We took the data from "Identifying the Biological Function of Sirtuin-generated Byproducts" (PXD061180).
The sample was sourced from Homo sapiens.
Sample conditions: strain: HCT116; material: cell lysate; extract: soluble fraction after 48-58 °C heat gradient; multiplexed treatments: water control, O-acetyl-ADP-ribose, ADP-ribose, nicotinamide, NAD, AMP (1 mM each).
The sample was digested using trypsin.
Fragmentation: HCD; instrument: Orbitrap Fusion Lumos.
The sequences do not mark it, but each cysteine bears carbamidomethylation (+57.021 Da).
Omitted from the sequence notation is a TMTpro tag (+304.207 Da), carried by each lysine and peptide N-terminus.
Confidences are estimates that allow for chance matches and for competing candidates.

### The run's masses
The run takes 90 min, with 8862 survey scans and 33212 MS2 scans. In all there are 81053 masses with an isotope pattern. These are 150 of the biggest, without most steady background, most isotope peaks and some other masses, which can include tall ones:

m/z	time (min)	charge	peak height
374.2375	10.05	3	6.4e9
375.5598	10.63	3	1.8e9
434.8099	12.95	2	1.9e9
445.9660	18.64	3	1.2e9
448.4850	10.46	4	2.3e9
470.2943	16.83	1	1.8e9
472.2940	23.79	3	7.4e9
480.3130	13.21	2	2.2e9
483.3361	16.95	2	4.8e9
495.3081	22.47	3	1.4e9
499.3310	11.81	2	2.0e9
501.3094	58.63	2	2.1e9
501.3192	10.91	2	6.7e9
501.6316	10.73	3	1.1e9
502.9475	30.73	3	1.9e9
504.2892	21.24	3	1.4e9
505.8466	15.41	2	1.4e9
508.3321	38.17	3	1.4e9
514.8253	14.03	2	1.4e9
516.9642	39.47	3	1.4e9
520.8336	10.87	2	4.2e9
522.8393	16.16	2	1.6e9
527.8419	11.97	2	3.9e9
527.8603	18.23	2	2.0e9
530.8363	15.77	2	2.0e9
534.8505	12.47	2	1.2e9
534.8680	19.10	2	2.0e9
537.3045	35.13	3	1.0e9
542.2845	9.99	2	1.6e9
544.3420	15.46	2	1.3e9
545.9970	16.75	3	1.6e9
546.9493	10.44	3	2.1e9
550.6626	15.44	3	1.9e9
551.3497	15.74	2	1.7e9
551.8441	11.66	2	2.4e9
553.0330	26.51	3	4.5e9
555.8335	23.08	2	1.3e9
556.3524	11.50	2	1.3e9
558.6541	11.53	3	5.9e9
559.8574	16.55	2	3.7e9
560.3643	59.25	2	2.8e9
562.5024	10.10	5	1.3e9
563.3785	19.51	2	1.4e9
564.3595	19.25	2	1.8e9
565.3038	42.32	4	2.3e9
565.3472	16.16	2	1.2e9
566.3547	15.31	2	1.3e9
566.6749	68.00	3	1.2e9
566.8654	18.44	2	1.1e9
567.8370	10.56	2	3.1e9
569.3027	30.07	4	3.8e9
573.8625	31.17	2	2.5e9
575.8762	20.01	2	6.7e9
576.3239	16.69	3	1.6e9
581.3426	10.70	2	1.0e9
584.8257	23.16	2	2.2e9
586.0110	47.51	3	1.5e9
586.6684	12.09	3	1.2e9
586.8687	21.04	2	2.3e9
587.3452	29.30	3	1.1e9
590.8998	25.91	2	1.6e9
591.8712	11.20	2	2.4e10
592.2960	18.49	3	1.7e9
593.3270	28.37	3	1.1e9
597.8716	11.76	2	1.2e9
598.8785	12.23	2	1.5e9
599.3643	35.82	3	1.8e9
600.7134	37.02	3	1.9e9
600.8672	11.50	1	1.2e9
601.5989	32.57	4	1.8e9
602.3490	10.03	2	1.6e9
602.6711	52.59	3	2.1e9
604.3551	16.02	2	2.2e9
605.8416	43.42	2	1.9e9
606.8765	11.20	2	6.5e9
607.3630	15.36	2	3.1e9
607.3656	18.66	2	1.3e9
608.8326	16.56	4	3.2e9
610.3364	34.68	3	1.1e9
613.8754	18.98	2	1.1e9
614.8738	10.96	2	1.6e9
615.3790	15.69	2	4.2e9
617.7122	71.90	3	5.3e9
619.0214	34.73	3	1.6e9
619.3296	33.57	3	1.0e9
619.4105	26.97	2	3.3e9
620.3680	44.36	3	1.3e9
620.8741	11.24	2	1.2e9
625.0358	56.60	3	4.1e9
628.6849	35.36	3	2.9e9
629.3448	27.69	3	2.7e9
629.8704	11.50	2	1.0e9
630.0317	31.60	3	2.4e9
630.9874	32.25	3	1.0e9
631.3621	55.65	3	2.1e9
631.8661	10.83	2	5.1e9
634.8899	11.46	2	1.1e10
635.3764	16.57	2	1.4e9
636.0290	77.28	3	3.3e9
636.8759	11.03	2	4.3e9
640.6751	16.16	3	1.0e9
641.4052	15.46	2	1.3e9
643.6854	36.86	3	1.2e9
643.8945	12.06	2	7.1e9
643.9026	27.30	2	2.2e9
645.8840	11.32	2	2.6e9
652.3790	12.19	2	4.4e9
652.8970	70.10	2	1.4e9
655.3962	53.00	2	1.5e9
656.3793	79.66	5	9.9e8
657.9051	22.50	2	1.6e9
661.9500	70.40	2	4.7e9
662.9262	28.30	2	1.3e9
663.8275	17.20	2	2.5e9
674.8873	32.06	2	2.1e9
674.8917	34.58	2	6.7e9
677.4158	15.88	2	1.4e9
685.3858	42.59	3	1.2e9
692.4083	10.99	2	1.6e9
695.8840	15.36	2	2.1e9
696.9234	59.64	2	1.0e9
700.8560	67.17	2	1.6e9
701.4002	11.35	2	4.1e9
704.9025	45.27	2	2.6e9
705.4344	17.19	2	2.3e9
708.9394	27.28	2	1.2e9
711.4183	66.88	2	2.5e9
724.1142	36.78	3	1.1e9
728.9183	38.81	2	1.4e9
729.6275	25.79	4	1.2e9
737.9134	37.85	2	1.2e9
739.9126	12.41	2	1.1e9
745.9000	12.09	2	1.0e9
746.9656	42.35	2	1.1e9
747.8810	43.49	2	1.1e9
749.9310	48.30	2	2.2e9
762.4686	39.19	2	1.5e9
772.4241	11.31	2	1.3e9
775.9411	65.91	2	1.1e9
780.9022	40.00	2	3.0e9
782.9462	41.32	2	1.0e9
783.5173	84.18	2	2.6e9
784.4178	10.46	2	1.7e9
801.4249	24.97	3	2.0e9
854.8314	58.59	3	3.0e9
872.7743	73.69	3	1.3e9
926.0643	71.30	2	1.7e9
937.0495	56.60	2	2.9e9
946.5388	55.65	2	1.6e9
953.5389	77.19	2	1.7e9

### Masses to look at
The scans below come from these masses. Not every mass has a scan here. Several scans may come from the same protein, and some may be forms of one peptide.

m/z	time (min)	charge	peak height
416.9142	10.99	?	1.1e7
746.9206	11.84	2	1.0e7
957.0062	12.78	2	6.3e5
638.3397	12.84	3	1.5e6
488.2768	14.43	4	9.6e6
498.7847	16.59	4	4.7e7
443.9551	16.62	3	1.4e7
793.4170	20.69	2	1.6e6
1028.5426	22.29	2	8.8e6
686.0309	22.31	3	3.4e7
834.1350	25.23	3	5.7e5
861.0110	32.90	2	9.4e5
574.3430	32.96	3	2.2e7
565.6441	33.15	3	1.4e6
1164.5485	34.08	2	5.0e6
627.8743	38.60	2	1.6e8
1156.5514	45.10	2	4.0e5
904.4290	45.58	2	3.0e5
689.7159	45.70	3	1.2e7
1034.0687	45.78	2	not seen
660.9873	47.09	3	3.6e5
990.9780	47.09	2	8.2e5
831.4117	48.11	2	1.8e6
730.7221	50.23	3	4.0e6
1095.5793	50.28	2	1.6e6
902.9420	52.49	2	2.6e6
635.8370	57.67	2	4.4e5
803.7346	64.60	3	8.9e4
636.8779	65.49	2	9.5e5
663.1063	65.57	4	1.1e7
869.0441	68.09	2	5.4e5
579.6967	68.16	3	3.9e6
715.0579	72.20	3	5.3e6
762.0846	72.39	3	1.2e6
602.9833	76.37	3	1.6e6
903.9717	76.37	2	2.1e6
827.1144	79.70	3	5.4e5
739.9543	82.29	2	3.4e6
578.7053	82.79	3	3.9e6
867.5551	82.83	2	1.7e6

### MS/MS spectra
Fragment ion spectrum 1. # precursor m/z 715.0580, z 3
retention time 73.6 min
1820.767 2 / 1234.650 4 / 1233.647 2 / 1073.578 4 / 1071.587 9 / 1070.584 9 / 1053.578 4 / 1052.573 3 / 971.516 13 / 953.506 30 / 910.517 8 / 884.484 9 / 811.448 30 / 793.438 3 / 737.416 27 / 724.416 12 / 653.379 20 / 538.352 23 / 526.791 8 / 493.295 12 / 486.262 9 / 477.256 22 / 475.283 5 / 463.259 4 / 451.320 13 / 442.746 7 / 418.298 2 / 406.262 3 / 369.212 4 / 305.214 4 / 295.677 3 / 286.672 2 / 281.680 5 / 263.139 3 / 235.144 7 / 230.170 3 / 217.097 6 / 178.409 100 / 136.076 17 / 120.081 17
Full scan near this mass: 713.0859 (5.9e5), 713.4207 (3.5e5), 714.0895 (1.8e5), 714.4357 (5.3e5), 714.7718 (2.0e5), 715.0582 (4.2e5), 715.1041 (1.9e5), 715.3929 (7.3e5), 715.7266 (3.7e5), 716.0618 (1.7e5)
Candidate: TSPFFSVYVSADSK - 99%
Protein: Endothelin-converting enzyme 1 (ECE1, P42892)
What each peak is: immonium F = 120.08 | immonium Y = 136.08 | int. VY-CO = 235.14 | int. VY = 263.14 | cleaved tag = 305.21 | b1 = 406.26 | y1 = 451.32 | b2-H2O = 475.28 | b2 = 493.30 | y2 = 538.35 | y3 = 653.38 | y4 = 724.42 | b4 = 737.42 | y5-H2O = 793.44 | y5 = 811.45 | b5 = 884.48 | y6 = 910.52 | b6-H2O = 953.51 | b6 = 971.52 | b7-H2O = 1052.57 | b7-H2O iso1 = 1053.58 | b7 = 1070.58 | b7 iso1 = 1071.59 | y7 = 1073.58 | b8 = 1233.65 | b8 iso1 = 1234.65

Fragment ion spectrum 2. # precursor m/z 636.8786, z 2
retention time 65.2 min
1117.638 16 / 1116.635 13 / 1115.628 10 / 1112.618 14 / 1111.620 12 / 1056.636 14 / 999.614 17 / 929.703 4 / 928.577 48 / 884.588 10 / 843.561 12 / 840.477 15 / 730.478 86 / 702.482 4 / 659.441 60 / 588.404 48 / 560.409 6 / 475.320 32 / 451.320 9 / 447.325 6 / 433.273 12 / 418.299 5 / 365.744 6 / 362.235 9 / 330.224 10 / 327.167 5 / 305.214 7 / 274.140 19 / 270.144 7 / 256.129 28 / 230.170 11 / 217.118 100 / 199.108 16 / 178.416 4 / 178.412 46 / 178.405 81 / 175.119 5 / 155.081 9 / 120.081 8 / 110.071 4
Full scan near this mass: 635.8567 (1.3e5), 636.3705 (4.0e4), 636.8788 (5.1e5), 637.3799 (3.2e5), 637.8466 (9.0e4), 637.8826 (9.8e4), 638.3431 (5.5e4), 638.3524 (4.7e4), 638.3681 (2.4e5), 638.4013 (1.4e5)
Candidate: none found

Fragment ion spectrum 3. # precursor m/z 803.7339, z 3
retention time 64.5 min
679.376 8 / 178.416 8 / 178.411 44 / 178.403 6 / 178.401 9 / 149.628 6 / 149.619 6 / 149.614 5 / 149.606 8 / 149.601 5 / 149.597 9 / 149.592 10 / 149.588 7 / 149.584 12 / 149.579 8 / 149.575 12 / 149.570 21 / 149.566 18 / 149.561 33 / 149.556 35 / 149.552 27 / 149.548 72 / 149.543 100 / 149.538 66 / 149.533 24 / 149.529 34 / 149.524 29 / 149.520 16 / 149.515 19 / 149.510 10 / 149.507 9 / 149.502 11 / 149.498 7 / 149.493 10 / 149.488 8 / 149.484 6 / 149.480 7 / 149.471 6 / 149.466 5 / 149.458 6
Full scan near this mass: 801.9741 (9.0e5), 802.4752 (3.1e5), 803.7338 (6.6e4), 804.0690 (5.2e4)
Candidate: VM[Oxidation]QPQILEVNFNPDCER - 60%; or something unlisted - 40%
Protein: Tubulin--tyrosine ligase-like protein 12 (TTLL12, Q14166), if the peptide is right
What each peak is: b3 = 679.38

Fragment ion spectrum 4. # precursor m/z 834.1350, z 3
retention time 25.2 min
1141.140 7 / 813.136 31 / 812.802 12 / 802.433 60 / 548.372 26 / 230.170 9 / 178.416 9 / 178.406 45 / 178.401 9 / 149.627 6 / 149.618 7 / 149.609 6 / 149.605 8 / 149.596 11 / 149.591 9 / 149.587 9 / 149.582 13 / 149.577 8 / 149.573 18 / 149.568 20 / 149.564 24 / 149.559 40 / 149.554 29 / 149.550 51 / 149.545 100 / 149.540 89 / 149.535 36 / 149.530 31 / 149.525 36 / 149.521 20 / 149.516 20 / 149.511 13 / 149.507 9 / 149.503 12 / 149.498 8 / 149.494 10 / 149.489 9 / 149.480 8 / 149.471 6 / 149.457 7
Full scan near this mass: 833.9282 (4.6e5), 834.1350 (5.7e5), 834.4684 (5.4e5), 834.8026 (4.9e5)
Candidate: EAM[Oxidation]DDKPGVSGQLPK - 60%; or something unlisted - 40%
Protein: Zinc finger and BTB domain-containing protein 21 (ZBTB21, Q9ULJ3), if the peptide is right
What each peak is: y2 = 548.37 | prec-CH4SO³⁺ = 812.80 | prec-CH4SO³⁺ iso1 = 813.14

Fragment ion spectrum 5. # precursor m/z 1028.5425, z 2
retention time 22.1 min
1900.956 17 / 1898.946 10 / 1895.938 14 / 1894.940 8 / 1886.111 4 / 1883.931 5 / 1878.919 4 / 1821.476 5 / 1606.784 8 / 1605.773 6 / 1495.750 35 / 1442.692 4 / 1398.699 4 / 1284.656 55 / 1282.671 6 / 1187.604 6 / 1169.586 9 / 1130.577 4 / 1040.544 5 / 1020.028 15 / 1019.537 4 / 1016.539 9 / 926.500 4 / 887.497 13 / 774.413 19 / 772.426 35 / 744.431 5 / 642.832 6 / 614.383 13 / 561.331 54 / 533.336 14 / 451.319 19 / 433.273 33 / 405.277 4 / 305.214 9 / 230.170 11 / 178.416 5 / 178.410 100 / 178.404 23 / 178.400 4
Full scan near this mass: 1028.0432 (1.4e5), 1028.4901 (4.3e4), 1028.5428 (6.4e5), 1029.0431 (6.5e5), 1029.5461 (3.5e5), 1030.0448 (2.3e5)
Candidate: QQPNPGNELCYK - 99%
Protein: Tubulin--tyrosine ligase-like protein 12 (TTLL12, Q14166)
What each peak is: cleaved tag = 305.21 | a1 = 405.28 | b1 = 433.27 | y1 = 451.32 | a2 = 533.34 | b2 = 561.33 | y2 = 614.38 | y8²⁺ = 642.83 | a4 = 744.43 | b4 = 772.43 | y3 = 774.41 | y4 = 887.50 | b6 = 926.50 | y5 = 1016.54 | prec-H2O²⁺ = 1019.54 | prec-NH3²⁺ = 1020.03 | b7 = 1040.54 | y6 = 1130.58 | b8 = 1169.59 | y7 = 1187.60 | b9 = 1282.67 | y8 = 1284.66 | y9 = 1398.70 | b10 = 1442.69 | y10 = 1495.75 | b11 = 1605.77 | y11-NH3 = 1606.78

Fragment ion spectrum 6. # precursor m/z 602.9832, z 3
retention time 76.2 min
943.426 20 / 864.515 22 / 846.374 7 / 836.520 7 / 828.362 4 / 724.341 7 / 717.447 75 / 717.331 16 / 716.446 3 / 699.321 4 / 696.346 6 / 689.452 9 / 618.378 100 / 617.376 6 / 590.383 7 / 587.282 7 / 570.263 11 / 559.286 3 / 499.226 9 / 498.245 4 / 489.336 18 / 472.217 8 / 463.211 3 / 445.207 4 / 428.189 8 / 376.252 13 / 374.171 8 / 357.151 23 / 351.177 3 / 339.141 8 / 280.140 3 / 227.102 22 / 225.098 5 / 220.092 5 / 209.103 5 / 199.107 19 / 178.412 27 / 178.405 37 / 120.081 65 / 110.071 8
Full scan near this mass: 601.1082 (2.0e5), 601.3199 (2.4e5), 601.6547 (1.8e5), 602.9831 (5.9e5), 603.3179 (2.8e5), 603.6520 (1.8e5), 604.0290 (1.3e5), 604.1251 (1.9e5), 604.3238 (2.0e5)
Candidate: ALEVFPEFAAAHSN - 99%
Protein: UDP-N-acetylglucosamine--peptide N-acetylglucosaminyltransferase 110 kDa subunit (OGT, O15294)
What each peak is: immonium H = 110.07 | immonium F = 120.08 | int. PE-CO = 199.11 | int. AH = 209.10 | y2 = 220.09 | int. HS = 225.10 | int. PE = 227.10 | int. AAH = 280.14 | y3-H2O = 339.14 | int. AAAH = 351.18 | y3 = 357.15 | int. FPE = 374.17 | b1 = 376.25 | y4 = 428.19 | int. PEFA = 445.21 | y9-H2O²⁺ = 463.21 | y9²⁺ = 472.22 | b2 = 489.34 | y5 = 499.23 | y6 = 570.26 | int. PEFAAA = 587.28 | a3 = 590.38 | b3 = 618.38 | a4 = 689.45 | y7-H2O = 699.32 | y7 = 717.33 | b4 = 717.45 | y8-H2O = 828.36 | a5 = 836.52 | y8 = 846.37 | b5 = 864.52 | y9 = 943.43

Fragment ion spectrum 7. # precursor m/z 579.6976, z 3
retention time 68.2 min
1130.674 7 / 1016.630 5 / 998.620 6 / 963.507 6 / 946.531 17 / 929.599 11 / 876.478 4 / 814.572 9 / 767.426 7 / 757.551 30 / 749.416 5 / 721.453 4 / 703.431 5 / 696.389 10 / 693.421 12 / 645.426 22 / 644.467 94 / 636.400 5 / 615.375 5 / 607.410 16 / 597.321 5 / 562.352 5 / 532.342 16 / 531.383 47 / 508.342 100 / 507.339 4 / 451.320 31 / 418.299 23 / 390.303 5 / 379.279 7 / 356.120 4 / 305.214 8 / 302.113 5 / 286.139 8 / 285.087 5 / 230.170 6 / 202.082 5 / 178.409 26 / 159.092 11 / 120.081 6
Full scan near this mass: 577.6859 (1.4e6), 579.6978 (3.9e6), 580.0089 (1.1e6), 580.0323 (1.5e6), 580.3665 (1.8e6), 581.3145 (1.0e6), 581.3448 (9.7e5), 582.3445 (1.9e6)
Candidate: IILIGDSNVGK - 99%
Protein: Ras-related protein Rab-19 (RAB19, A4D1S5)
What each peak is: int. SN = 202.08 | int. IGD = 286.14 | cleaved tag = 305.21 | a1 = 390.30 | b1 = 418.30 | y1 = 451.32 | y2 = 508.34 | b2 = 531.38 | y3 = 607.41 | b3 = 644.47 | y4 = 721.45 | b4 = 757.55 | b5 = 814.57 | b6 = 929.60 | y7-NH3 = 963.51 | b7-H2O = 998.62 | b7 = 1016.63 | b8 = 1130.67
Another precursor seems to contribute: LNIWDVGGQK/3 at m/z 580.01, with b2 = 532.34 | y3 = 636.40 | b3 = 645.43 | y4 = 693.42 | b5 = 946.53

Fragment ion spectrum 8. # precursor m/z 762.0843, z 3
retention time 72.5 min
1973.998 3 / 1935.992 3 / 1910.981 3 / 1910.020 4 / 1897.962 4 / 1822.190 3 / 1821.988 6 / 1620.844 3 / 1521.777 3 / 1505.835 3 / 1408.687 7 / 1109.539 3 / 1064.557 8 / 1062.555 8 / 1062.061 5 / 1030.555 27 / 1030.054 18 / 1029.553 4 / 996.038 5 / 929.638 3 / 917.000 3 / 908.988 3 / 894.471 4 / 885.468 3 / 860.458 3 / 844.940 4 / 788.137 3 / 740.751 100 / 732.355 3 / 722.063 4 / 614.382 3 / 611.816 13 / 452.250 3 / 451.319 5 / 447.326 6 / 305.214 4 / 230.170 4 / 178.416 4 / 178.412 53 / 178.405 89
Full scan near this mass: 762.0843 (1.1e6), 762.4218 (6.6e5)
Candidate: M[Oxidation]IVVLGEIGGTEEYK + a sodium ion in place of a proton (+21.982 Da) (site open) - 40%; or something unlisted - 60%
Protein: ATP-citrate synthase (ACLY, P53396), if the peptide is right
What each peak is: cleaved tag = 305.21 | y1 = 451.32 | b1 = 452.25 | y8²⁺ = 611.82 | y2 = 614.38 | prec-CH4SO³⁺ = 740.75 | y13²⁺ = 860.46 | y14²⁺ = 917.00 | y7 = 1109.54 | y10 = 1408.69 | y11 = 1521.78 | y12 = 1620.84

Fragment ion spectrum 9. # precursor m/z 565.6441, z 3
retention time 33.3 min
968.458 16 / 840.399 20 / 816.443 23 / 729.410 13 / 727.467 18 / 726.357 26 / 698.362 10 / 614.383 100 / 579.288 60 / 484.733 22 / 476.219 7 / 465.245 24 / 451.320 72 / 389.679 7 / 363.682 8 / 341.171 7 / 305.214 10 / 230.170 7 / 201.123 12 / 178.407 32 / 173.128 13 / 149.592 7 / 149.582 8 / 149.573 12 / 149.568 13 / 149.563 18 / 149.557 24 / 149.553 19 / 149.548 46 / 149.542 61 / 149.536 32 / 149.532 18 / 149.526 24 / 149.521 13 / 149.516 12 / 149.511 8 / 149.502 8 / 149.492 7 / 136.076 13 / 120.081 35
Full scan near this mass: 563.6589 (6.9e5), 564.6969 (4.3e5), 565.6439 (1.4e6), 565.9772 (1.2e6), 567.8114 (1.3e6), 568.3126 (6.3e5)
Candidate: CNFNQLYK - 99%
Protein: UDP-N-acetylglucosamine--peptide N-acetylglucosaminyltransferase 110 kDa subunit (OGT, O15294)
What each peak is: immonium F = 120.08 | immonium Y = 136.08 | cleaved tag = 305.21 | y1 = 451.32 | b1 = 465.25 | b2 = 579.29 | y2 = 614.38 | a3 = 698.36 | b3 = 726.36 | y3 = 727.47 | b4 = 840.40 | b5 = 968.46

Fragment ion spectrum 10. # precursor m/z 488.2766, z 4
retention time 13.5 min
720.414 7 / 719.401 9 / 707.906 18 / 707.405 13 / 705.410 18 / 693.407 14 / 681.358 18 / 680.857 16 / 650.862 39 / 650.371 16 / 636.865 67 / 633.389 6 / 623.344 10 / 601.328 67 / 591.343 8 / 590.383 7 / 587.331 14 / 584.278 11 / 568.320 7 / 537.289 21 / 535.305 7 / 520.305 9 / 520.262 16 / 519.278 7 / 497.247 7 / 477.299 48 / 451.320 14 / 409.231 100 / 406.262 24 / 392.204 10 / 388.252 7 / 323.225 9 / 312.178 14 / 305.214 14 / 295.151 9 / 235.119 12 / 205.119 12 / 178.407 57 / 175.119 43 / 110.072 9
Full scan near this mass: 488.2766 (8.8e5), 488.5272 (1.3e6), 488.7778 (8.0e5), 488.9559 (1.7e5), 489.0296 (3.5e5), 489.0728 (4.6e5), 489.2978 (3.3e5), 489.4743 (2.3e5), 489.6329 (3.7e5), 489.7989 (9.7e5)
Candidate: TALDDRPQVLQPHR - 99%
Protein: Zinc finger and BTB domain-containing protein 21 (ZBTB21, Q9ULJ3)
What each peak is: immonium H = 110.07 | y1 = 175.12 | y3²⁺ = 205.12 | int. PH = 235.12 | y2-NH3 = 295.15 | cleaved tag = 305.21 | y2 = 312.18 | y3-NH3 = 392.20 | b1 = 406.26 | y3 = 409.23 | b2 = 477.30 | int. DRPQ = 497.25 | y4-H2O = 519.28 | y4-NH3 = 520.26 | y4 = 537.29 | b3 = 590.38 | b8²⁺ = 601.33 | y10²⁺ = 623.34 | y5 = 650.37 | b9²⁺ = 650.86 | y11²⁺ = 680.86 | y11²⁺ iso1 = 681.36 | b4 = 705.41 | b10²⁺ = 707.41 | b10²⁺ iso1 = 707.91

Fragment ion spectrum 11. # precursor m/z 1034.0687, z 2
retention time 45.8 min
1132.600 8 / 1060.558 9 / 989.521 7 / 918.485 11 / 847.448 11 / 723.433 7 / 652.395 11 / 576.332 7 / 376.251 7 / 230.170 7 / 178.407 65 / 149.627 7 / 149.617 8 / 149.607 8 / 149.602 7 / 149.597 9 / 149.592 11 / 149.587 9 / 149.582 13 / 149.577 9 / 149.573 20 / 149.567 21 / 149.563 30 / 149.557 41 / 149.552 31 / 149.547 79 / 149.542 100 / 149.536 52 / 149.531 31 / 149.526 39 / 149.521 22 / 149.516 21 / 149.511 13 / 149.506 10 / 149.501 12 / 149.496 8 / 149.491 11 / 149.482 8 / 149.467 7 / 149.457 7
Candidate: AAEAAEAAAAAAAAGSGK - 90%
Protein: Zinc finger TRAF-type-containing protein 1 (ZFTRAF1, P0DTL6)
What each peak is: b1 = 376.25 | b3 = 576.33 | y4 = 652.40 | y5 = 723.43 | b6 = 847.45 | b7 = 918.49 | b8 = 989.52 | b9 = 1060.56

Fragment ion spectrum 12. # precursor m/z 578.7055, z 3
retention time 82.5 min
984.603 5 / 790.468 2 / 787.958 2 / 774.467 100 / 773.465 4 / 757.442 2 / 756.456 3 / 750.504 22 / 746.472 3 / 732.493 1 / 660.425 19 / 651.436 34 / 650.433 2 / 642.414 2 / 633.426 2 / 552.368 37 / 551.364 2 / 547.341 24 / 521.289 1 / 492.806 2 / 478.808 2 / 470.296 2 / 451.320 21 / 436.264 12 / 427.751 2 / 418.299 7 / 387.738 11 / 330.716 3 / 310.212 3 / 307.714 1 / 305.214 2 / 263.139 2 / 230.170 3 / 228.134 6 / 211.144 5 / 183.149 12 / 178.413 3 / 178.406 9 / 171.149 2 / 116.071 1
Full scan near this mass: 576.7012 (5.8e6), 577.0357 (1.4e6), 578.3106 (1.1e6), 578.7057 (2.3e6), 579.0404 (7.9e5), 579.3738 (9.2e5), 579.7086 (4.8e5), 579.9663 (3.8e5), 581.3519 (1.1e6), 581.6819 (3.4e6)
Candidate: LEINPLVVTK - 99%
Protein: ATP-citrate synthase (ACLY, P53396)
What each peak is: int. PL-CO = 183.15 | int. PL = 211.14 | int. IN = 228.13 | cleaved tag = 305.21 | int. PLV = 310.21 | b1 = 418.30 | y1 = 451.32 | b2 = 547.34 | y2 = 552.37 | y3-H2O = 633.43 | b3-H2O = 642.41 | y3 = 651.44 | b3 = 660.43 | y4-H2O = 732.49 | a4 = 746.47 | y4 = 750.50 | b4-H2O = 756.46 | b4-NH3 = 757.44 | b4 = 774.47 | b6 = 984.60

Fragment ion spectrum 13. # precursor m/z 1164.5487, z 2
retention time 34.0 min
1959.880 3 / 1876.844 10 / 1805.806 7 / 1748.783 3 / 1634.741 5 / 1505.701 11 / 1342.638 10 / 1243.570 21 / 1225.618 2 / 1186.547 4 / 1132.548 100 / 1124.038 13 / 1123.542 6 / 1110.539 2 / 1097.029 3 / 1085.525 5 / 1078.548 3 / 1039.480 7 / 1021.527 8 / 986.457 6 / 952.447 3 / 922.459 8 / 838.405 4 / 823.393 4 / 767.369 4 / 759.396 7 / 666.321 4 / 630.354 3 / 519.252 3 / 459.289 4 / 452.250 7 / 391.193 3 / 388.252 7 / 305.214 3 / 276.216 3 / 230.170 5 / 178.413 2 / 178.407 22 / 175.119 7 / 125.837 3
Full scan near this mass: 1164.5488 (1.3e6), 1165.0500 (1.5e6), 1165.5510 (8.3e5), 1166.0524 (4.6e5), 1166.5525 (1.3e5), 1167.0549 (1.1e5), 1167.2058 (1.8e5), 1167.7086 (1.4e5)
Candidate: M[Oxidation]AGNEYVGFSNATFQSER - 99%
Protein: Glutaminase kidney isoform, mitochondrial (GLS, O94925)
What each peak is: y1 = 175.12 | cleaved tag = 305.21 | y3 = 391.19 | b1 = 452.25 | b2-CH4SO = 459.29 | y4 = 519.25 | b4-CH4SO = 630.35 | y5 = 666.32 | b5-CH4SO = 759.40 | y6 = 767.37 | b5 = 823.39 | y7 = 838.41 | b6-CH4SO = 922.46 | y8 = 952.45 | b6 = 986.46 | b7-CH4SO = 1021.53 | y9 = 1039.48 | b8-CH4SO = 1078.55 | b7 = 1085.53 | prec-CH4SO²⁺ = 1132.55 | y10 = 1186.55 | b9-CH4SO = 1225.62 | y11 = 1243.57 | y12 = 1342.64 | y13 = 1505.70 | y14 = 1634.74 | y15 = 1748.78 | y16 = 1805.81 | y17 = 1876.84

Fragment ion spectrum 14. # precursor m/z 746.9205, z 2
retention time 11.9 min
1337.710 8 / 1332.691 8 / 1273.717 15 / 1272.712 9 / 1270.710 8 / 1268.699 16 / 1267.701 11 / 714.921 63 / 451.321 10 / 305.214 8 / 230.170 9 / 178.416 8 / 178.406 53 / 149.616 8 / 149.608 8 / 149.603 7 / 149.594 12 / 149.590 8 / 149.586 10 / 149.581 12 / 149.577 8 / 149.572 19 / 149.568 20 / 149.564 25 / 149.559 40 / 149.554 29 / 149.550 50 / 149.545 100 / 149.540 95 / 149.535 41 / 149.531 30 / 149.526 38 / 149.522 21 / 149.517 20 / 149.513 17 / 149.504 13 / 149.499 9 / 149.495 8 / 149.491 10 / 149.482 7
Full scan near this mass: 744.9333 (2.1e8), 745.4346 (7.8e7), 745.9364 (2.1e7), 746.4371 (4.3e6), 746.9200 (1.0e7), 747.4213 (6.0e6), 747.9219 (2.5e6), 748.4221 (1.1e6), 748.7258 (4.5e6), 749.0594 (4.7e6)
Candidate: not identified

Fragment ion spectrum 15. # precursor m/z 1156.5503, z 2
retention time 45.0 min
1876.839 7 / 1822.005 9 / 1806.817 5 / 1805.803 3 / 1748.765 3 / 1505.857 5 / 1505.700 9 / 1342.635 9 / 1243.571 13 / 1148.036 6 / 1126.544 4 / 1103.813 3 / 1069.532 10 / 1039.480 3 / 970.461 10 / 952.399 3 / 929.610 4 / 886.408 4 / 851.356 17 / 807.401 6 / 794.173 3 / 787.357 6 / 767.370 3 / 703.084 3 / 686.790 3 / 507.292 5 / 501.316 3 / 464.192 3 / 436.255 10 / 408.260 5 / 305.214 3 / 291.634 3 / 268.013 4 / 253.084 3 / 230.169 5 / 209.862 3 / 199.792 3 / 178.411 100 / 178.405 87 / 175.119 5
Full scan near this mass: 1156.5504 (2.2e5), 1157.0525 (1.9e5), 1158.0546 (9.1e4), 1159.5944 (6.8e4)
Against scan 13, this peptide measures about 16.00 Da lighter. The peaks in common include scan 13's y1, y6, y9, y11, y12, y13, y16 and y17. Shifted by that mass: that scan's b1 to 436.26, b5 to 807.40, b6 to 970.46, b7 to 1069.53.
Candidate: MAGNEYVGFSNATFQSER - 99%
Protein: Glutaminase kidney isoform, mitochondrial (GLS, O94925)
What each peak is: y1 = 175.12 | cleaved tag = 305.21 | a1 = 408.26 | b1 = 436.26 | b2 = 507.29 | y6 = 767.37 | b5 = 807.40 | b6 = 970.46 | y9 = 1039.48 | b7 = 1069.53 | b8 = 1126.54 | prec-NH3²⁺ = 1148.04 | y11 = 1243.57 | y12 = 1342.64 | y13 = 1505.70 | y16 = 1805.80 | y16 iso1 = 1806.82 | y17 = 1876.84

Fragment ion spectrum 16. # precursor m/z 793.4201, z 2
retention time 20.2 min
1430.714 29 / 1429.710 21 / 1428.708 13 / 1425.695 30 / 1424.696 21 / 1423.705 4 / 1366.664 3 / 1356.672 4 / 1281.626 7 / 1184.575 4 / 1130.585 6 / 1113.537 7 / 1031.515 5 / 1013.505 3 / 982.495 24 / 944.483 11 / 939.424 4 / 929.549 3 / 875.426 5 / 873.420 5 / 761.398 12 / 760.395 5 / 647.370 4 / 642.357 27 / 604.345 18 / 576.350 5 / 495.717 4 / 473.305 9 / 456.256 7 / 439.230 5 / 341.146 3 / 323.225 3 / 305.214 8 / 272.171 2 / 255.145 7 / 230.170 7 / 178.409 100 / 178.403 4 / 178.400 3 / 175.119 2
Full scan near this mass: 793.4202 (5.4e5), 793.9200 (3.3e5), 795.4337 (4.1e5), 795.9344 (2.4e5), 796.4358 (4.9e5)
Candidate: PAMPQDSVPSPR - 99%
Protein: ATP-citrate synthase (ACLY, P53396)
What each peak is: y1 = 175.12 | y2-NH3 = 255.15 | y2 = 272.17 | cleaved tag = 305.21 | int. PQD = 341.15 | y4-NH3 = 439.23 | y4 = 456.26 | b2 = 473.31 | a3 = 576.35 | b3 = 604.35 | y6 = 642.36 | b6 = 944.48 | y9 = 982.50 | b7-H2O = 1013.51 | b7 = 1031.52 | y10 = 1113.54 | b8 = 1130.59 | y11 = 1184.58

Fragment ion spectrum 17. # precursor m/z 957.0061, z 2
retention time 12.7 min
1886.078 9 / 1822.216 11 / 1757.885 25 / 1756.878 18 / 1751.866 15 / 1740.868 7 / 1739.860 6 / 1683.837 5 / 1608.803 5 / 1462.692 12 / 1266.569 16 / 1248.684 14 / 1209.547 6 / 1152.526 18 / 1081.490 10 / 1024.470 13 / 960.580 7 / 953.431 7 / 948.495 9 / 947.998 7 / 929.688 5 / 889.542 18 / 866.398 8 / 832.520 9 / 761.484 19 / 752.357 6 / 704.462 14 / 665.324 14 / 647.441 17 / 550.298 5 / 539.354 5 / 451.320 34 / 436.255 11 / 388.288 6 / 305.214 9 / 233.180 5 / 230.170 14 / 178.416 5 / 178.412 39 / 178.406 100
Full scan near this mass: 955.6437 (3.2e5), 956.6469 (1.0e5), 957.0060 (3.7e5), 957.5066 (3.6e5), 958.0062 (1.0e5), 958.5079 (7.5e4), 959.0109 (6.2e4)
Candidate: MNDSNSAGAGGPVK - 99%
Protein: Ras-related protein Rab-8B (RAB8B, Q92930)
What each peak is: cleaved tag = 305.21 | b1 = 436.26 | y1 = 451.32 | b2 = 550.30 | y3 = 647.44 | b3 = 665.32 | y4 = 704.46 | b4 = 752.36 | y5 = 761.48 | y6 = 832.52 | b5 = 866.40 | y7 = 889.54 | prec-H2O²⁺ = 948.00 | prec-NH3²⁺ = 948.50 | b6 = 953.43 | y8 = 960.58 | b7 = 1024.47 | b8 = 1081.49 | b9 = 1152.53 | b10 = 1209.55 | y11 = 1248.68 | b11 = 1266.57 | b13 = 1462.69

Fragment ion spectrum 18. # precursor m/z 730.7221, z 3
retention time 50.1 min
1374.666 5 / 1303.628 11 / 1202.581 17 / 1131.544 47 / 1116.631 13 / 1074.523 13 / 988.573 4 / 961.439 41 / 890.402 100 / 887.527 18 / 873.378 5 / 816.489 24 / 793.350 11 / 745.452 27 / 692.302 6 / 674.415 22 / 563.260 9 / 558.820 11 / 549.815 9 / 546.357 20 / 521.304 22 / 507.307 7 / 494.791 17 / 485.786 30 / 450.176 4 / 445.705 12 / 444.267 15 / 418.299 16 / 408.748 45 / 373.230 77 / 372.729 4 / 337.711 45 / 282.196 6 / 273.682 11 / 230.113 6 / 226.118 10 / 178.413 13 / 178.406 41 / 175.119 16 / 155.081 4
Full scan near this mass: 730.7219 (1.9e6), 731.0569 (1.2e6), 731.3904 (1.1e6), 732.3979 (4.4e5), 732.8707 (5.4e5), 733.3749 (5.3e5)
Candidate: IQQAAATAGLAPTELCDR - 99%
Protein: Methionine--tRNA ligase, mitochondrial (MARS2, Q96GW9)
What each peak is: y1 = 175.12 | int. TAG = 230.11 | b1 = 418.30 | y7²⁺ = 445.71 | y3 = 450.18 | b2 = 546.36 | y4 = 563.26 | b3 = 674.42 | y5 = 692.30 | b4 = 745.45 | y6 = 793.35 | b5 = 816.49 | y7-NH3 = 873.38 | b6 = 887.53 | y7 = 890.40 | y8 = 961.44 | b7 = 988.57 | y9 = 1074.52 | b9 = 1116.63 | y10 = 1131.54 | y11 = 1202.58 | y12 = 1303.63 | y13 = 1374.67

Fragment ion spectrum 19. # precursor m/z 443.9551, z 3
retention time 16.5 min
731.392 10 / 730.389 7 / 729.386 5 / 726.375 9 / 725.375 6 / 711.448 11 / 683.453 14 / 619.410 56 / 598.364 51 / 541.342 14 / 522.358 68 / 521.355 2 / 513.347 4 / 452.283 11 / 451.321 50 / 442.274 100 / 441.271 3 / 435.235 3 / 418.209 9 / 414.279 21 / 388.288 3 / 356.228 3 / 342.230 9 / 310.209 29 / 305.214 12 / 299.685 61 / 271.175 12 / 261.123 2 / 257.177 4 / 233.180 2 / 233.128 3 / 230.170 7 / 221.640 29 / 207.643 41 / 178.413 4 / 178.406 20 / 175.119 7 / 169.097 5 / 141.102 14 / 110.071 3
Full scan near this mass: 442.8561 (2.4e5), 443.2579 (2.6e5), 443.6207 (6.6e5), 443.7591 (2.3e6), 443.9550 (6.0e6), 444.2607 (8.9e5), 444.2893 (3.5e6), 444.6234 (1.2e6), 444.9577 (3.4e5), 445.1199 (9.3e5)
Candidate: HVGLPAK - 98%
Protein: Glutaminase kidney isoform, mitochondrial (GLS, O94925) (or a close relative)
What each peak is: immonium H = 110.07 | int. PA-CO = 141.10 | int. PA = 169.10 | b1²⁺ = 221.64 | b2²⁺ = 271.18 | b3²⁺ = 299.69 | cleaved tag = 305.21 | y3²⁺ = 310.21 | b4²⁺ = 356.23 | a1 = 414.28 | b1 = 442.27 | y1 = 451.32 | a2 = 513.35 | y2 = 522.36 | b2 = 541.34 | b3 = 598.36 | y3 = 619.41 | a4 = 683.45 | b4 = 711.45

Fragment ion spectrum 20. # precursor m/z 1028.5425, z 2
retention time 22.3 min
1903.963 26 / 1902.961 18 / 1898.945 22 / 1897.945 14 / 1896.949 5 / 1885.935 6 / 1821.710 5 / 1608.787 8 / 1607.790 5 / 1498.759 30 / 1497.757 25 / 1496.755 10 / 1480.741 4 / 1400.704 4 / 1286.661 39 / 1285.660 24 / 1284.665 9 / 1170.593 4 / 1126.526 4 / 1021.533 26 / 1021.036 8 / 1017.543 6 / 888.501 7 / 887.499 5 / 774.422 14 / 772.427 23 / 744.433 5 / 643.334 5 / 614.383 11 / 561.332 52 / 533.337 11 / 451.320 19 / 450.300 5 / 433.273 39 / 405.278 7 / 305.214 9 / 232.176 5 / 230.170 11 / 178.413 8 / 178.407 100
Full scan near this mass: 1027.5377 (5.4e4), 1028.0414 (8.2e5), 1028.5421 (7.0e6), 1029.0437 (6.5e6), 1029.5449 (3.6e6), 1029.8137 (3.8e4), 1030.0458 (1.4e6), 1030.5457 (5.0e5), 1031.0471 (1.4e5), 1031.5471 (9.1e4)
Same precursor as scan 5 and at about the same time. Shared peaks include scan 5's b1, b2, b4, y1, y2, y4 and y8.
Candidate: QQPNPGNELCYK - 99%
Protein: Tubulin--tyrosine ligase-like protein 12 (TTLL12, Q14166)
What each peak is: cleaved tag = 305.21 | a1 = 405.28 | b1 = 433.27 | y1 = 451.32 | a2 = 533.34 | b2 = 561.33 | y2 = 614.38 | a4 = 744.43 | b4 = 772.43 | y4 = 887.50 | y8 = 1284.67

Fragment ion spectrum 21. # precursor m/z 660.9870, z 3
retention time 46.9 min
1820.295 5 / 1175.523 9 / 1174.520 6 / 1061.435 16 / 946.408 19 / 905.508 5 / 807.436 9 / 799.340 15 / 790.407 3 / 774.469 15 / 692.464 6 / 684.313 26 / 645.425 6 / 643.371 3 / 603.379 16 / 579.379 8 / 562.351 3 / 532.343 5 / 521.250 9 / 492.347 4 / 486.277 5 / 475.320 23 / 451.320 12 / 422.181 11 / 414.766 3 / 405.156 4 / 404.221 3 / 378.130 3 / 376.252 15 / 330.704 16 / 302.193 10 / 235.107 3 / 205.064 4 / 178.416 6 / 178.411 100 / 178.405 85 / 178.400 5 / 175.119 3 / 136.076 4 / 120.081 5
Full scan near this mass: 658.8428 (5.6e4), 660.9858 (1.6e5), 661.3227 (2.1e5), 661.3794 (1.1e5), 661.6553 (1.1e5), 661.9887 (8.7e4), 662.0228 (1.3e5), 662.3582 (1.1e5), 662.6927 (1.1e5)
Candidate: AVQGM[Oxidation]LDFDYVCSR - 99%
Protein: ATP-citrate synthase (ACLY, P53396)
What each peak is: immonium F = 120.08 | immonium Y = 136.08 | y1 = 175.12 | b1 = 376.25 | int. DFD = 378.13 | y3-NH3 = 405.16 | y3 = 422.18 | b2 = 475.32 | y4 = 521.25 | b3 = 603.38 | b4-NH3 = 643.37 | y5 = 684.31 | b5-NH3 = 790.41 | y6 = 799.34 | b5 = 807.44 | y7 = 946.41 | y8 = 1061.44 | y9 = 1174.52 | y9 iso1 = 1175.52

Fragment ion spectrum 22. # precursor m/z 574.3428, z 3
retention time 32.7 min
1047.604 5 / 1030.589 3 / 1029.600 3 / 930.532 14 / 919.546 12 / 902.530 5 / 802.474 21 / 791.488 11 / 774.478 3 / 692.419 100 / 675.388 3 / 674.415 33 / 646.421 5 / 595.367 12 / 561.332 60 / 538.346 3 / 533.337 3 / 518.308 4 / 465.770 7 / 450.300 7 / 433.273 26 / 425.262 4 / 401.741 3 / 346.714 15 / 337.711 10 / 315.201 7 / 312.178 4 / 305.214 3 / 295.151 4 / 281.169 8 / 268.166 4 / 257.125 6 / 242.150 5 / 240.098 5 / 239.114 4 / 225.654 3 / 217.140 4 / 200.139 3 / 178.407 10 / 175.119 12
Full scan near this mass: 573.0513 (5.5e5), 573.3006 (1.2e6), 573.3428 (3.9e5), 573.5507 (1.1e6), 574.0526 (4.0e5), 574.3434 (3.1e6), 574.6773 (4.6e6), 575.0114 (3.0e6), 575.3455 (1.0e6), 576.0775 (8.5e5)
Candidate: QQLQQVPGLLHR - 99%
Protein: Tubulin--tyrosine ligase-like protein 12 (TTLL12, Q14166)
What each peak is: y1 = 175.12 | int. QL = 242.15 | int. QQ = 257.13 | int. PGL = 268.17 | y2-NH3 = 295.15 | cleaved tag = 305.21 | y2 = 312.18 | y6²⁺ = 346.71 | y3 = 425.26 | b1 = 433.27 | int. PGLLH = 518.31 | a2 = 533.34 | y4 = 538.35 | b2 = 561.33 | y5 = 595.37 | a3 = 646.42 | b3 = 674.42 | y6-NH3 = 675.39 | y6 = 692.42 | a4 = 774.48 | y7 = 791.49 | b4 = 802.47 | y8 = 919.55 | b5 = 930.53 | b6 = 1029.60 | y9 = 1047.60

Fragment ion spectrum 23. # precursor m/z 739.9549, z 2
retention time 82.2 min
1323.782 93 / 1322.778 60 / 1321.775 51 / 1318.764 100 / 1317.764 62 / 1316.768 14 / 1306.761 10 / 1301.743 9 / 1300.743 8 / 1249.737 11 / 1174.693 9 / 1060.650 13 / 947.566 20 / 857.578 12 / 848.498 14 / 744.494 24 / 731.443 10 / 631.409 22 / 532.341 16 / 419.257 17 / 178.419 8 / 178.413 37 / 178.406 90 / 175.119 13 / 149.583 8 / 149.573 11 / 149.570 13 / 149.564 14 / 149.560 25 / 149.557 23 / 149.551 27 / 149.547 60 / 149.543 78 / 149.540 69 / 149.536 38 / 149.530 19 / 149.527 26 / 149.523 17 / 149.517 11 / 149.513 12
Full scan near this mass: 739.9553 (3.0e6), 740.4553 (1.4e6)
Candidate: NIVLLTQAFR - 90%
Protein: Glutaminase kidney isoform, mitochondrial (GLS, O94925) (or a close relative)
What each peak is: y1 = 175.12 | b1 = 419.26 | b2 = 532.34 | b3 = 631.41 | prec-NH3²⁺ = 731.44 | b4 = 744.49 | y7 = 848.50 | b5 = 857.58 | y8 = 947.57 | y9 = 1060.65

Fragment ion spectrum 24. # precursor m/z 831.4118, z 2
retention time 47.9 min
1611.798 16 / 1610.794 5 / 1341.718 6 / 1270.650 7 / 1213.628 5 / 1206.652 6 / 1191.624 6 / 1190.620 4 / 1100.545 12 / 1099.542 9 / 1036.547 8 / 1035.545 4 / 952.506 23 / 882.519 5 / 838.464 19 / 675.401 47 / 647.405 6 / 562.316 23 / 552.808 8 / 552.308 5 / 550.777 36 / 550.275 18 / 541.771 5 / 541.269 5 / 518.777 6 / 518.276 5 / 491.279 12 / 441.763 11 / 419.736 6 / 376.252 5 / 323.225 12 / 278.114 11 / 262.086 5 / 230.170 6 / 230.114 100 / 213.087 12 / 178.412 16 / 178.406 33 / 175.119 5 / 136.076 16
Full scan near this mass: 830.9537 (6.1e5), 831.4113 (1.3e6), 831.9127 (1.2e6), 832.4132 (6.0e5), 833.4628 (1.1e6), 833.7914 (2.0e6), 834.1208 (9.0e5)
Candidate: ADAIYNM[Oxidation]IGYPN - 99%
Protein: Endothelin-converting enzyme 1 (ECE1, P42892)
What each peak is: immonium Y = 136.08 | y2-NH3 = 213.09 | y2 = 230.11 | int. NM[Oxidation] = 262.09 | int. YN = 278.11 | b1 = 376.25 | b2 = 491.28 | b3 = 562.32 | a4 = 647.41 | b4 = 675.40 | b5 = 838.46 | b6 = 952.51 | b7-CH4SO = 1035.55 | b7 = 1099.54

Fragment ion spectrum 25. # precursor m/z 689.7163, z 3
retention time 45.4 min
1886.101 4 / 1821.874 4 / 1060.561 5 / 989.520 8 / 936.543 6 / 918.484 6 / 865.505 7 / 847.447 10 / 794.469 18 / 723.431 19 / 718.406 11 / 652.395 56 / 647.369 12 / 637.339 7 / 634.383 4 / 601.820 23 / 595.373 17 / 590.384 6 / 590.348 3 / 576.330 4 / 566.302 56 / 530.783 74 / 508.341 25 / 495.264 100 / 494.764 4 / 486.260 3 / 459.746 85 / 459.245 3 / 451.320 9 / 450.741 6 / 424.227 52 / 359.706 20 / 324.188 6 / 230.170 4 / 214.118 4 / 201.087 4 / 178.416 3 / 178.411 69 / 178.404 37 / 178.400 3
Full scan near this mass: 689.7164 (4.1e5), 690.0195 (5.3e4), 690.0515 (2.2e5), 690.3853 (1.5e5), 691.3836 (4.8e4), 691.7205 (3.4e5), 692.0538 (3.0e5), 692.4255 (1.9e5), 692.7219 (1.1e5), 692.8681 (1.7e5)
Same neutral mass as scan 11, at another charge and at about the same time. Shared peaks include that scan's b3, b6, b7, b8, b9, y4 and y5.
Candidate: AAEAAEAAAAAAAAGSGK - 99%
Protein: Zinc finger TRAF-type-containing protein 1 (ZFTRAF1, P0DTL6)
What each peak is: int. AAA = 214.12 | y1 = 451.32 | y2 = 508.34 | b3 = 576.33 | y3 = 595.37 | y4-H2O = 634.38 | b4 = 647.37 | y4 = 652.40 | b5 = 718.41 | y5 = 723.43 | y6 = 794.47 | b6 = 847.45 | y7 = 865.51 | b7 = 918.48 | y8 = 936.54 | b8 = 989.52 | b9 = 1060.56

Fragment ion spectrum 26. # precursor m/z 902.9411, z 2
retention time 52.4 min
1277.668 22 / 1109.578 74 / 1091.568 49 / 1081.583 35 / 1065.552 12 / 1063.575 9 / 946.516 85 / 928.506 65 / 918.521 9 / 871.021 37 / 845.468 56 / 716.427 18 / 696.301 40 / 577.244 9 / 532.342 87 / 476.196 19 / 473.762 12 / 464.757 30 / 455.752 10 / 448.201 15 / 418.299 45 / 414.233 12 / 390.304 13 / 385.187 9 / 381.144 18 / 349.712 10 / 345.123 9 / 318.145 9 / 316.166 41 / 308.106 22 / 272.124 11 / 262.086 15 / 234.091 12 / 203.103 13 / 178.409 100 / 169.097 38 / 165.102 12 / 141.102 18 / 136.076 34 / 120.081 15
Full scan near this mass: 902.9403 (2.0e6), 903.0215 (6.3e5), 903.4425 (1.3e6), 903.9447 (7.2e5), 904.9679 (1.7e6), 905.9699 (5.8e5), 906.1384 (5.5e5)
Candidate: INPSETYPAFCTT - 99%
Protein: Methionine--tRNA ligase, mitochondrial (MARS2, Q96GW9)
What each peak is: immonium F = 120.08 | immonium Y = 136.08 | int. PA-CO = 141.10 | int. PA = 169.10 | y2-H2O = 203.10 | int. CT-CO = 234.09 | int. CT = 262.09 | int. FC = 308.11 | int. PAF = 316.17 | y3 = 381.14 | a1 = 390.30 | b1 = 418.30 | int. PAFC = 476.20 | b2 = 532.34 | int. PAFCT = 577.24 | y6 = 696.30 | b4 = 716.43 | b5 = 845.47 | a6 = 918.52 | b6-H2O = 928.51 | b6 = 946.52 | a7 = 1081.58 | b7-H2O = 1091.57 | b7 = 1109.58 | b9 = 1277.67

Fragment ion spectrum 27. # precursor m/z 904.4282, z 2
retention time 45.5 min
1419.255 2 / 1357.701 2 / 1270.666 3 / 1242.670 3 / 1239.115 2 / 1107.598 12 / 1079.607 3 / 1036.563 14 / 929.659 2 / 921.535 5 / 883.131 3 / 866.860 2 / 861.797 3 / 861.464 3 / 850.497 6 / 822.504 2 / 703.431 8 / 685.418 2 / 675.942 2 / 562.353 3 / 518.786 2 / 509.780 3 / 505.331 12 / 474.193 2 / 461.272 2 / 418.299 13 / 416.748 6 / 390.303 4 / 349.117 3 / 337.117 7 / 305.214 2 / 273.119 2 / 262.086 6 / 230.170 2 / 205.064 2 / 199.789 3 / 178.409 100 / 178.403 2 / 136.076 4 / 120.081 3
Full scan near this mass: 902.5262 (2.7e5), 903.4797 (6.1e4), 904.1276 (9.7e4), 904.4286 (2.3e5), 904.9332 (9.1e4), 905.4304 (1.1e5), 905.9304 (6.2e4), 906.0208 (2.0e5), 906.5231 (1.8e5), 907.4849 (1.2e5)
Candidate: ISPTFADAYSNM[Oxidation]GN - 99%
Protein: UDP-N-acetylglucosamine--peptide N-acetylglucosaminyltransferase 110 kDa subunit (OGT, O15294)
What each peak is: immonium F = 120.08 | immonium Y = 136.08 | y3-CH4SO = 273.12 | cleaved tag = 305.21 | y3 = 337.12 | int. SNM[Oxidation] = 349.12 | a1 = 390.30 | b1 = 418.30 | y5-CH4SO = 474.19 | b2 = 505.33 | b4-H2O = 685.42 | b4 = 703.43 | a5 = 822.50 | b5 = 850.50 | b6 = 921.54 | b7 = 1036.56 | a8 = 1079.61 | b8 = 1107.60 | a9 = 1242.67 | b9 = 1270.67 | b10 = 1357.70

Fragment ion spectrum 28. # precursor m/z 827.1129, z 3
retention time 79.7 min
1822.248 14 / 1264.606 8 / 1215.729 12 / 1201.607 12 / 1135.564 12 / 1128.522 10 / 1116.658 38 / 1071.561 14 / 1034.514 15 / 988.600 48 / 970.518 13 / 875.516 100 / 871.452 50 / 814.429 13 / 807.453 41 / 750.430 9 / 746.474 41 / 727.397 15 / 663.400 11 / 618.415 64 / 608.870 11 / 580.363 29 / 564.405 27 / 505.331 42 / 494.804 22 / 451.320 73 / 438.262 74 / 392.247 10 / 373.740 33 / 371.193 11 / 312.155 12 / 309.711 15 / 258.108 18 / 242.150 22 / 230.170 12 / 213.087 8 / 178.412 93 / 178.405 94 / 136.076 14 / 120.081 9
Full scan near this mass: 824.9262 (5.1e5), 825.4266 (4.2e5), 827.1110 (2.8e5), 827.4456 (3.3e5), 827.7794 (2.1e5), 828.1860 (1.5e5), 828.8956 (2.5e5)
Candidate: SILQELQVETYGSM[Oxidation]EK - 99%
Protein: 26S proteasome non-ATPase regulatory subunit 12 (PSMD12, O00232)
What each peak is: immonium Y = 136.08 | int. LQ = 242.15 | int. QE = 258.11 | int. LQE = 371.19 | b1 = 392.25 | y1 = 451.32 | b2 = 505.33 | y2 = 580.36 | b3 = 618.42 | y3-CH4SO = 663.40 | y3 = 727.40 | b4 = 746.47 | y4-CH4SO = 750.43 | y5-CH4SO = 807.45 | y4 = 814.43 | y5 = 871.45 | b5 = 875.52 | y6-CH4SO = 970.52 | b6 = 988.60 | y6 = 1034.51 | y7-CH4SO = 1071.56 | b7 = 1116.66 | y7 = 1135.56 | b8 = 1215.73 | y8 = 1264.61

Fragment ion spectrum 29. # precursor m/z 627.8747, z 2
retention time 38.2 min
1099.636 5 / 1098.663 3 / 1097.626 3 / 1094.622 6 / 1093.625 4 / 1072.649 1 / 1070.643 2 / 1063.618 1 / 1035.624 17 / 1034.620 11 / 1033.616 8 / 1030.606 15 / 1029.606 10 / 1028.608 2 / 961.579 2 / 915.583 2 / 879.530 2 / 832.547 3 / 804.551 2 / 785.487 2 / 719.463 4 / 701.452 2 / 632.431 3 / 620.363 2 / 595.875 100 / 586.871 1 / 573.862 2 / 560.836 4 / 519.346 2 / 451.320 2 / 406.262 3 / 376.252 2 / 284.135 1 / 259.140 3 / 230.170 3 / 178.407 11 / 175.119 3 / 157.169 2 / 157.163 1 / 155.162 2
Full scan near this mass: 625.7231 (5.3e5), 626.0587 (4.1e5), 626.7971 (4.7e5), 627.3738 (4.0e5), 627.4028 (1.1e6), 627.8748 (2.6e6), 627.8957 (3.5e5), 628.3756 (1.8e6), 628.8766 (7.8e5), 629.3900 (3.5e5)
Candidate: TILSLM[Oxidation]TR - 90%
Protein: ATP-citrate synthase (ACLY, P53396)
What each peak is: y1 = 175.12 | y2-NH3 = 259.14 | b1 = 406.26 | b2 = 519.35 | prec-CH4SO²⁺ = 595.88 | b3 = 632.43 | b4-H2O = 701.45 | b4 = 719.46 | y7-CH4SO = 785.49 | a5 = 804.55 | b5 = 832.55 | b6-CH4SO = 915.58 | b6-H2O = 961.58

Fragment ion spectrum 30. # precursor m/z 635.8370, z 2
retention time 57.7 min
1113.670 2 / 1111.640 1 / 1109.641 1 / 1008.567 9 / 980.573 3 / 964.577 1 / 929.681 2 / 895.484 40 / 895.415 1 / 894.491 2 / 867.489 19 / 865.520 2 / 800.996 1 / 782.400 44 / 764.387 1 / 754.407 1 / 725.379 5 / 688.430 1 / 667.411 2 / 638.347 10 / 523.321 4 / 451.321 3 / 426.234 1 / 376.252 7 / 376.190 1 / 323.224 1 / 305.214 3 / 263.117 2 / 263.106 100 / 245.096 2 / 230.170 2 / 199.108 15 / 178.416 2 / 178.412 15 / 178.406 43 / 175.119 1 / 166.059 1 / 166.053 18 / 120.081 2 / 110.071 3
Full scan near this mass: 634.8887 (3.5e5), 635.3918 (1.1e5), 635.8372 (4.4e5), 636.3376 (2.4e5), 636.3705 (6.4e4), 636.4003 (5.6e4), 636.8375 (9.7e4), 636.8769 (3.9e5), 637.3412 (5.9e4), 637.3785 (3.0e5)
Candidate: AFDSGIIPM[Oxidation] - 99%
Protein: ATP-citrate synthase (ACLY, P53396)
What each peak is: immonium F = 120.08 | y1 = 166.05 | y2-CH4SO = 199.11 | y2-H2O = 245.10 | y2 = 263.11 | cleaved tag = 305.21 | y3 = 376.19 | b1 = 376.25 | b2 = 523.32 | b3 = 638.35 | b4 = 725.38 | a5 = 754.41 | b5-H2O = 764.39 | b5 = 782.40 | a6 = 867.49 | y8 = 895.42 | b6 = 895.48 | a7 = 980.57 | b7 = 1008.57

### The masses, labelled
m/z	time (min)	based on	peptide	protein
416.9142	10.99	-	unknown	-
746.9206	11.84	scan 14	unknown	-
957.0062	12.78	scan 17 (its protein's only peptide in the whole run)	MNDSNSAGAGGPVK	RAB8B (rests on one peptide)
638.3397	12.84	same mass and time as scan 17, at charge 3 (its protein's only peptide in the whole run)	MNDSNSAGAGGPVK	RAB8B (rests on one peptide)
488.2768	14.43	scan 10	TALDDRPQVLQPHR	ZBTB21
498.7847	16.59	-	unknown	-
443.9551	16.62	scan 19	HVGLPAK	GLS (or a close relative)
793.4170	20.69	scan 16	PAMPQDSVPSPR	ACLY
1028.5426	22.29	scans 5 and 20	QQPNPGNELCYK	TTLL12
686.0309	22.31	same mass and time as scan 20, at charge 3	QQPNPGNELCYK	TTLL12
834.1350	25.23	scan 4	EAM[Oxidation]DDKPGVSGQLPK (uncertain)	ZBTB21, if the peptide is right
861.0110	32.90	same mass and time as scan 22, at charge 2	QQLQQVPGLLHR	TTLL12
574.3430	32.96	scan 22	QQLQQVPGLLHR	TTLL12
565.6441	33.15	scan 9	CNFNQLYK	OGT
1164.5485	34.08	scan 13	M[Oxidation]AGNEYVGFSNATFQSER	GLS
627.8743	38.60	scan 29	TILSLM[Oxidation]TR	ACLY
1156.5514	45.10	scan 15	MAGNEYVGFSNATFQSER	GLS
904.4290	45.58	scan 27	ISPTFADAYSNM[Oxidation]GN	OGT
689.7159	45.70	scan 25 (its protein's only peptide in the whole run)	AAEAAEAAAAAAAAGSGK	ZFTRAF1 (rests on one peptide)
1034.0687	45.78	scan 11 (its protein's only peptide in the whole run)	AAEAAEAAAAAAAAGSGK	ZFTRAF1 (rests on one peptide)
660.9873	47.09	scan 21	AVQGM[Oxidation]LDFDYVCSR	ACLY
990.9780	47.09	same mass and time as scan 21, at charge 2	AVQGM[Oxidation]LDFDYVCSR	ACLY
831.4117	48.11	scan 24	ADAIYNM[Oxidation]IGYPN	ECE1
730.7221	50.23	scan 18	IQQAAATAGLAPTELCDR	MARS2
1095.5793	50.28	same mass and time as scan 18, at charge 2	IQQAAATAGLAPTELCDR	MARS2
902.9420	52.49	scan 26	INPSETYPAFCTT	MARS2
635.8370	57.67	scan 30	AFDSGIIPM[Oxidation]	ACLY
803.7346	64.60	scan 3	VM[Oxidation]QPQILEVNFNPDCER (uncertain)	TTLL12, if the peptide is right
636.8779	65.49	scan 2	unknown	-
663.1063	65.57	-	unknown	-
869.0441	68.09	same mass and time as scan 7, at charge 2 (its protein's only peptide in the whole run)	IILIGDSNVGK	RAB19 (rests on one peptide)
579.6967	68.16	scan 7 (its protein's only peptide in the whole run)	IILIGDSNVGK	RAB19 (rests on one peptide)
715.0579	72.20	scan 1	TSPFFSVYVSADSK	ECE1
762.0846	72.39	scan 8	M[Oxidation]IVVLGEIGGTEEYK plus a sodium ion in place of a proton (+21.982 Da), site not determined (only a guess)	ACLY, if the peptide is right
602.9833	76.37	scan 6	ALEVFPEFAAAHSN	OGT
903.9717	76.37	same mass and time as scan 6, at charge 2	ALEVFPEFAAAHSN	OGT
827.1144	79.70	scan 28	SILQELQVETYGSM[Oxidation]EK	PSMD12
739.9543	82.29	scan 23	NIVLLTQAFR	GLS (or a close relative)
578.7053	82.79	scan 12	LEINPLVVTK	ACLY
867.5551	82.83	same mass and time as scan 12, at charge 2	LEINPLVVTK	ACLY

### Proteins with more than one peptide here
- Scans 1 and 24: 2 peptides of Endothelin-converting enzyme 1 (ECE1, P42892). These scans cover residues 233-246 and 497-508 of its 770 residues.
- Scans 5, 20 and 22: 2 peptides of Tubulin--tyrosine ligase-like protein 12 (TTLL12, Q14166). These scans cover residues 89-100 and 133-144 of its 644 residues. Scan 3 may belong here too.
- Scans 6, 9 and 27: 3 peptides of UDP-N-acetylglucosamine--peptide N-acetylglucosaminyltransferase 110 kDa subunit (OGT, O15294). These scans cover residues 353-366, 390-403 and 845-852 of its 1046 residues.
- Scans 12, 16, 21, 29 and 30: 5 peptides of ATP-citrate synthase (ACLY, P53396). These scans cover residues 200-209, 322-329, 472-483, 508-521 and 949-957 of its 1101 residues. Scan 8 may belong here too.
- Scans 13, 15, 19 and 23: 3 peptides of Glutaminase kidney isoform, mitochondrial (GLS, O94925). These scans cover residues 207-216, 365-382 and 475-481 of its 669 residues. 2 of the peptides could also come from a close relative.
- Scans 18 and 26: 2 peptides of Methionine--tRNA ligase, mitochondrial (MARS2, Q96GW9). These scans cover residues 99-116 and 415-427 of its 593 residues.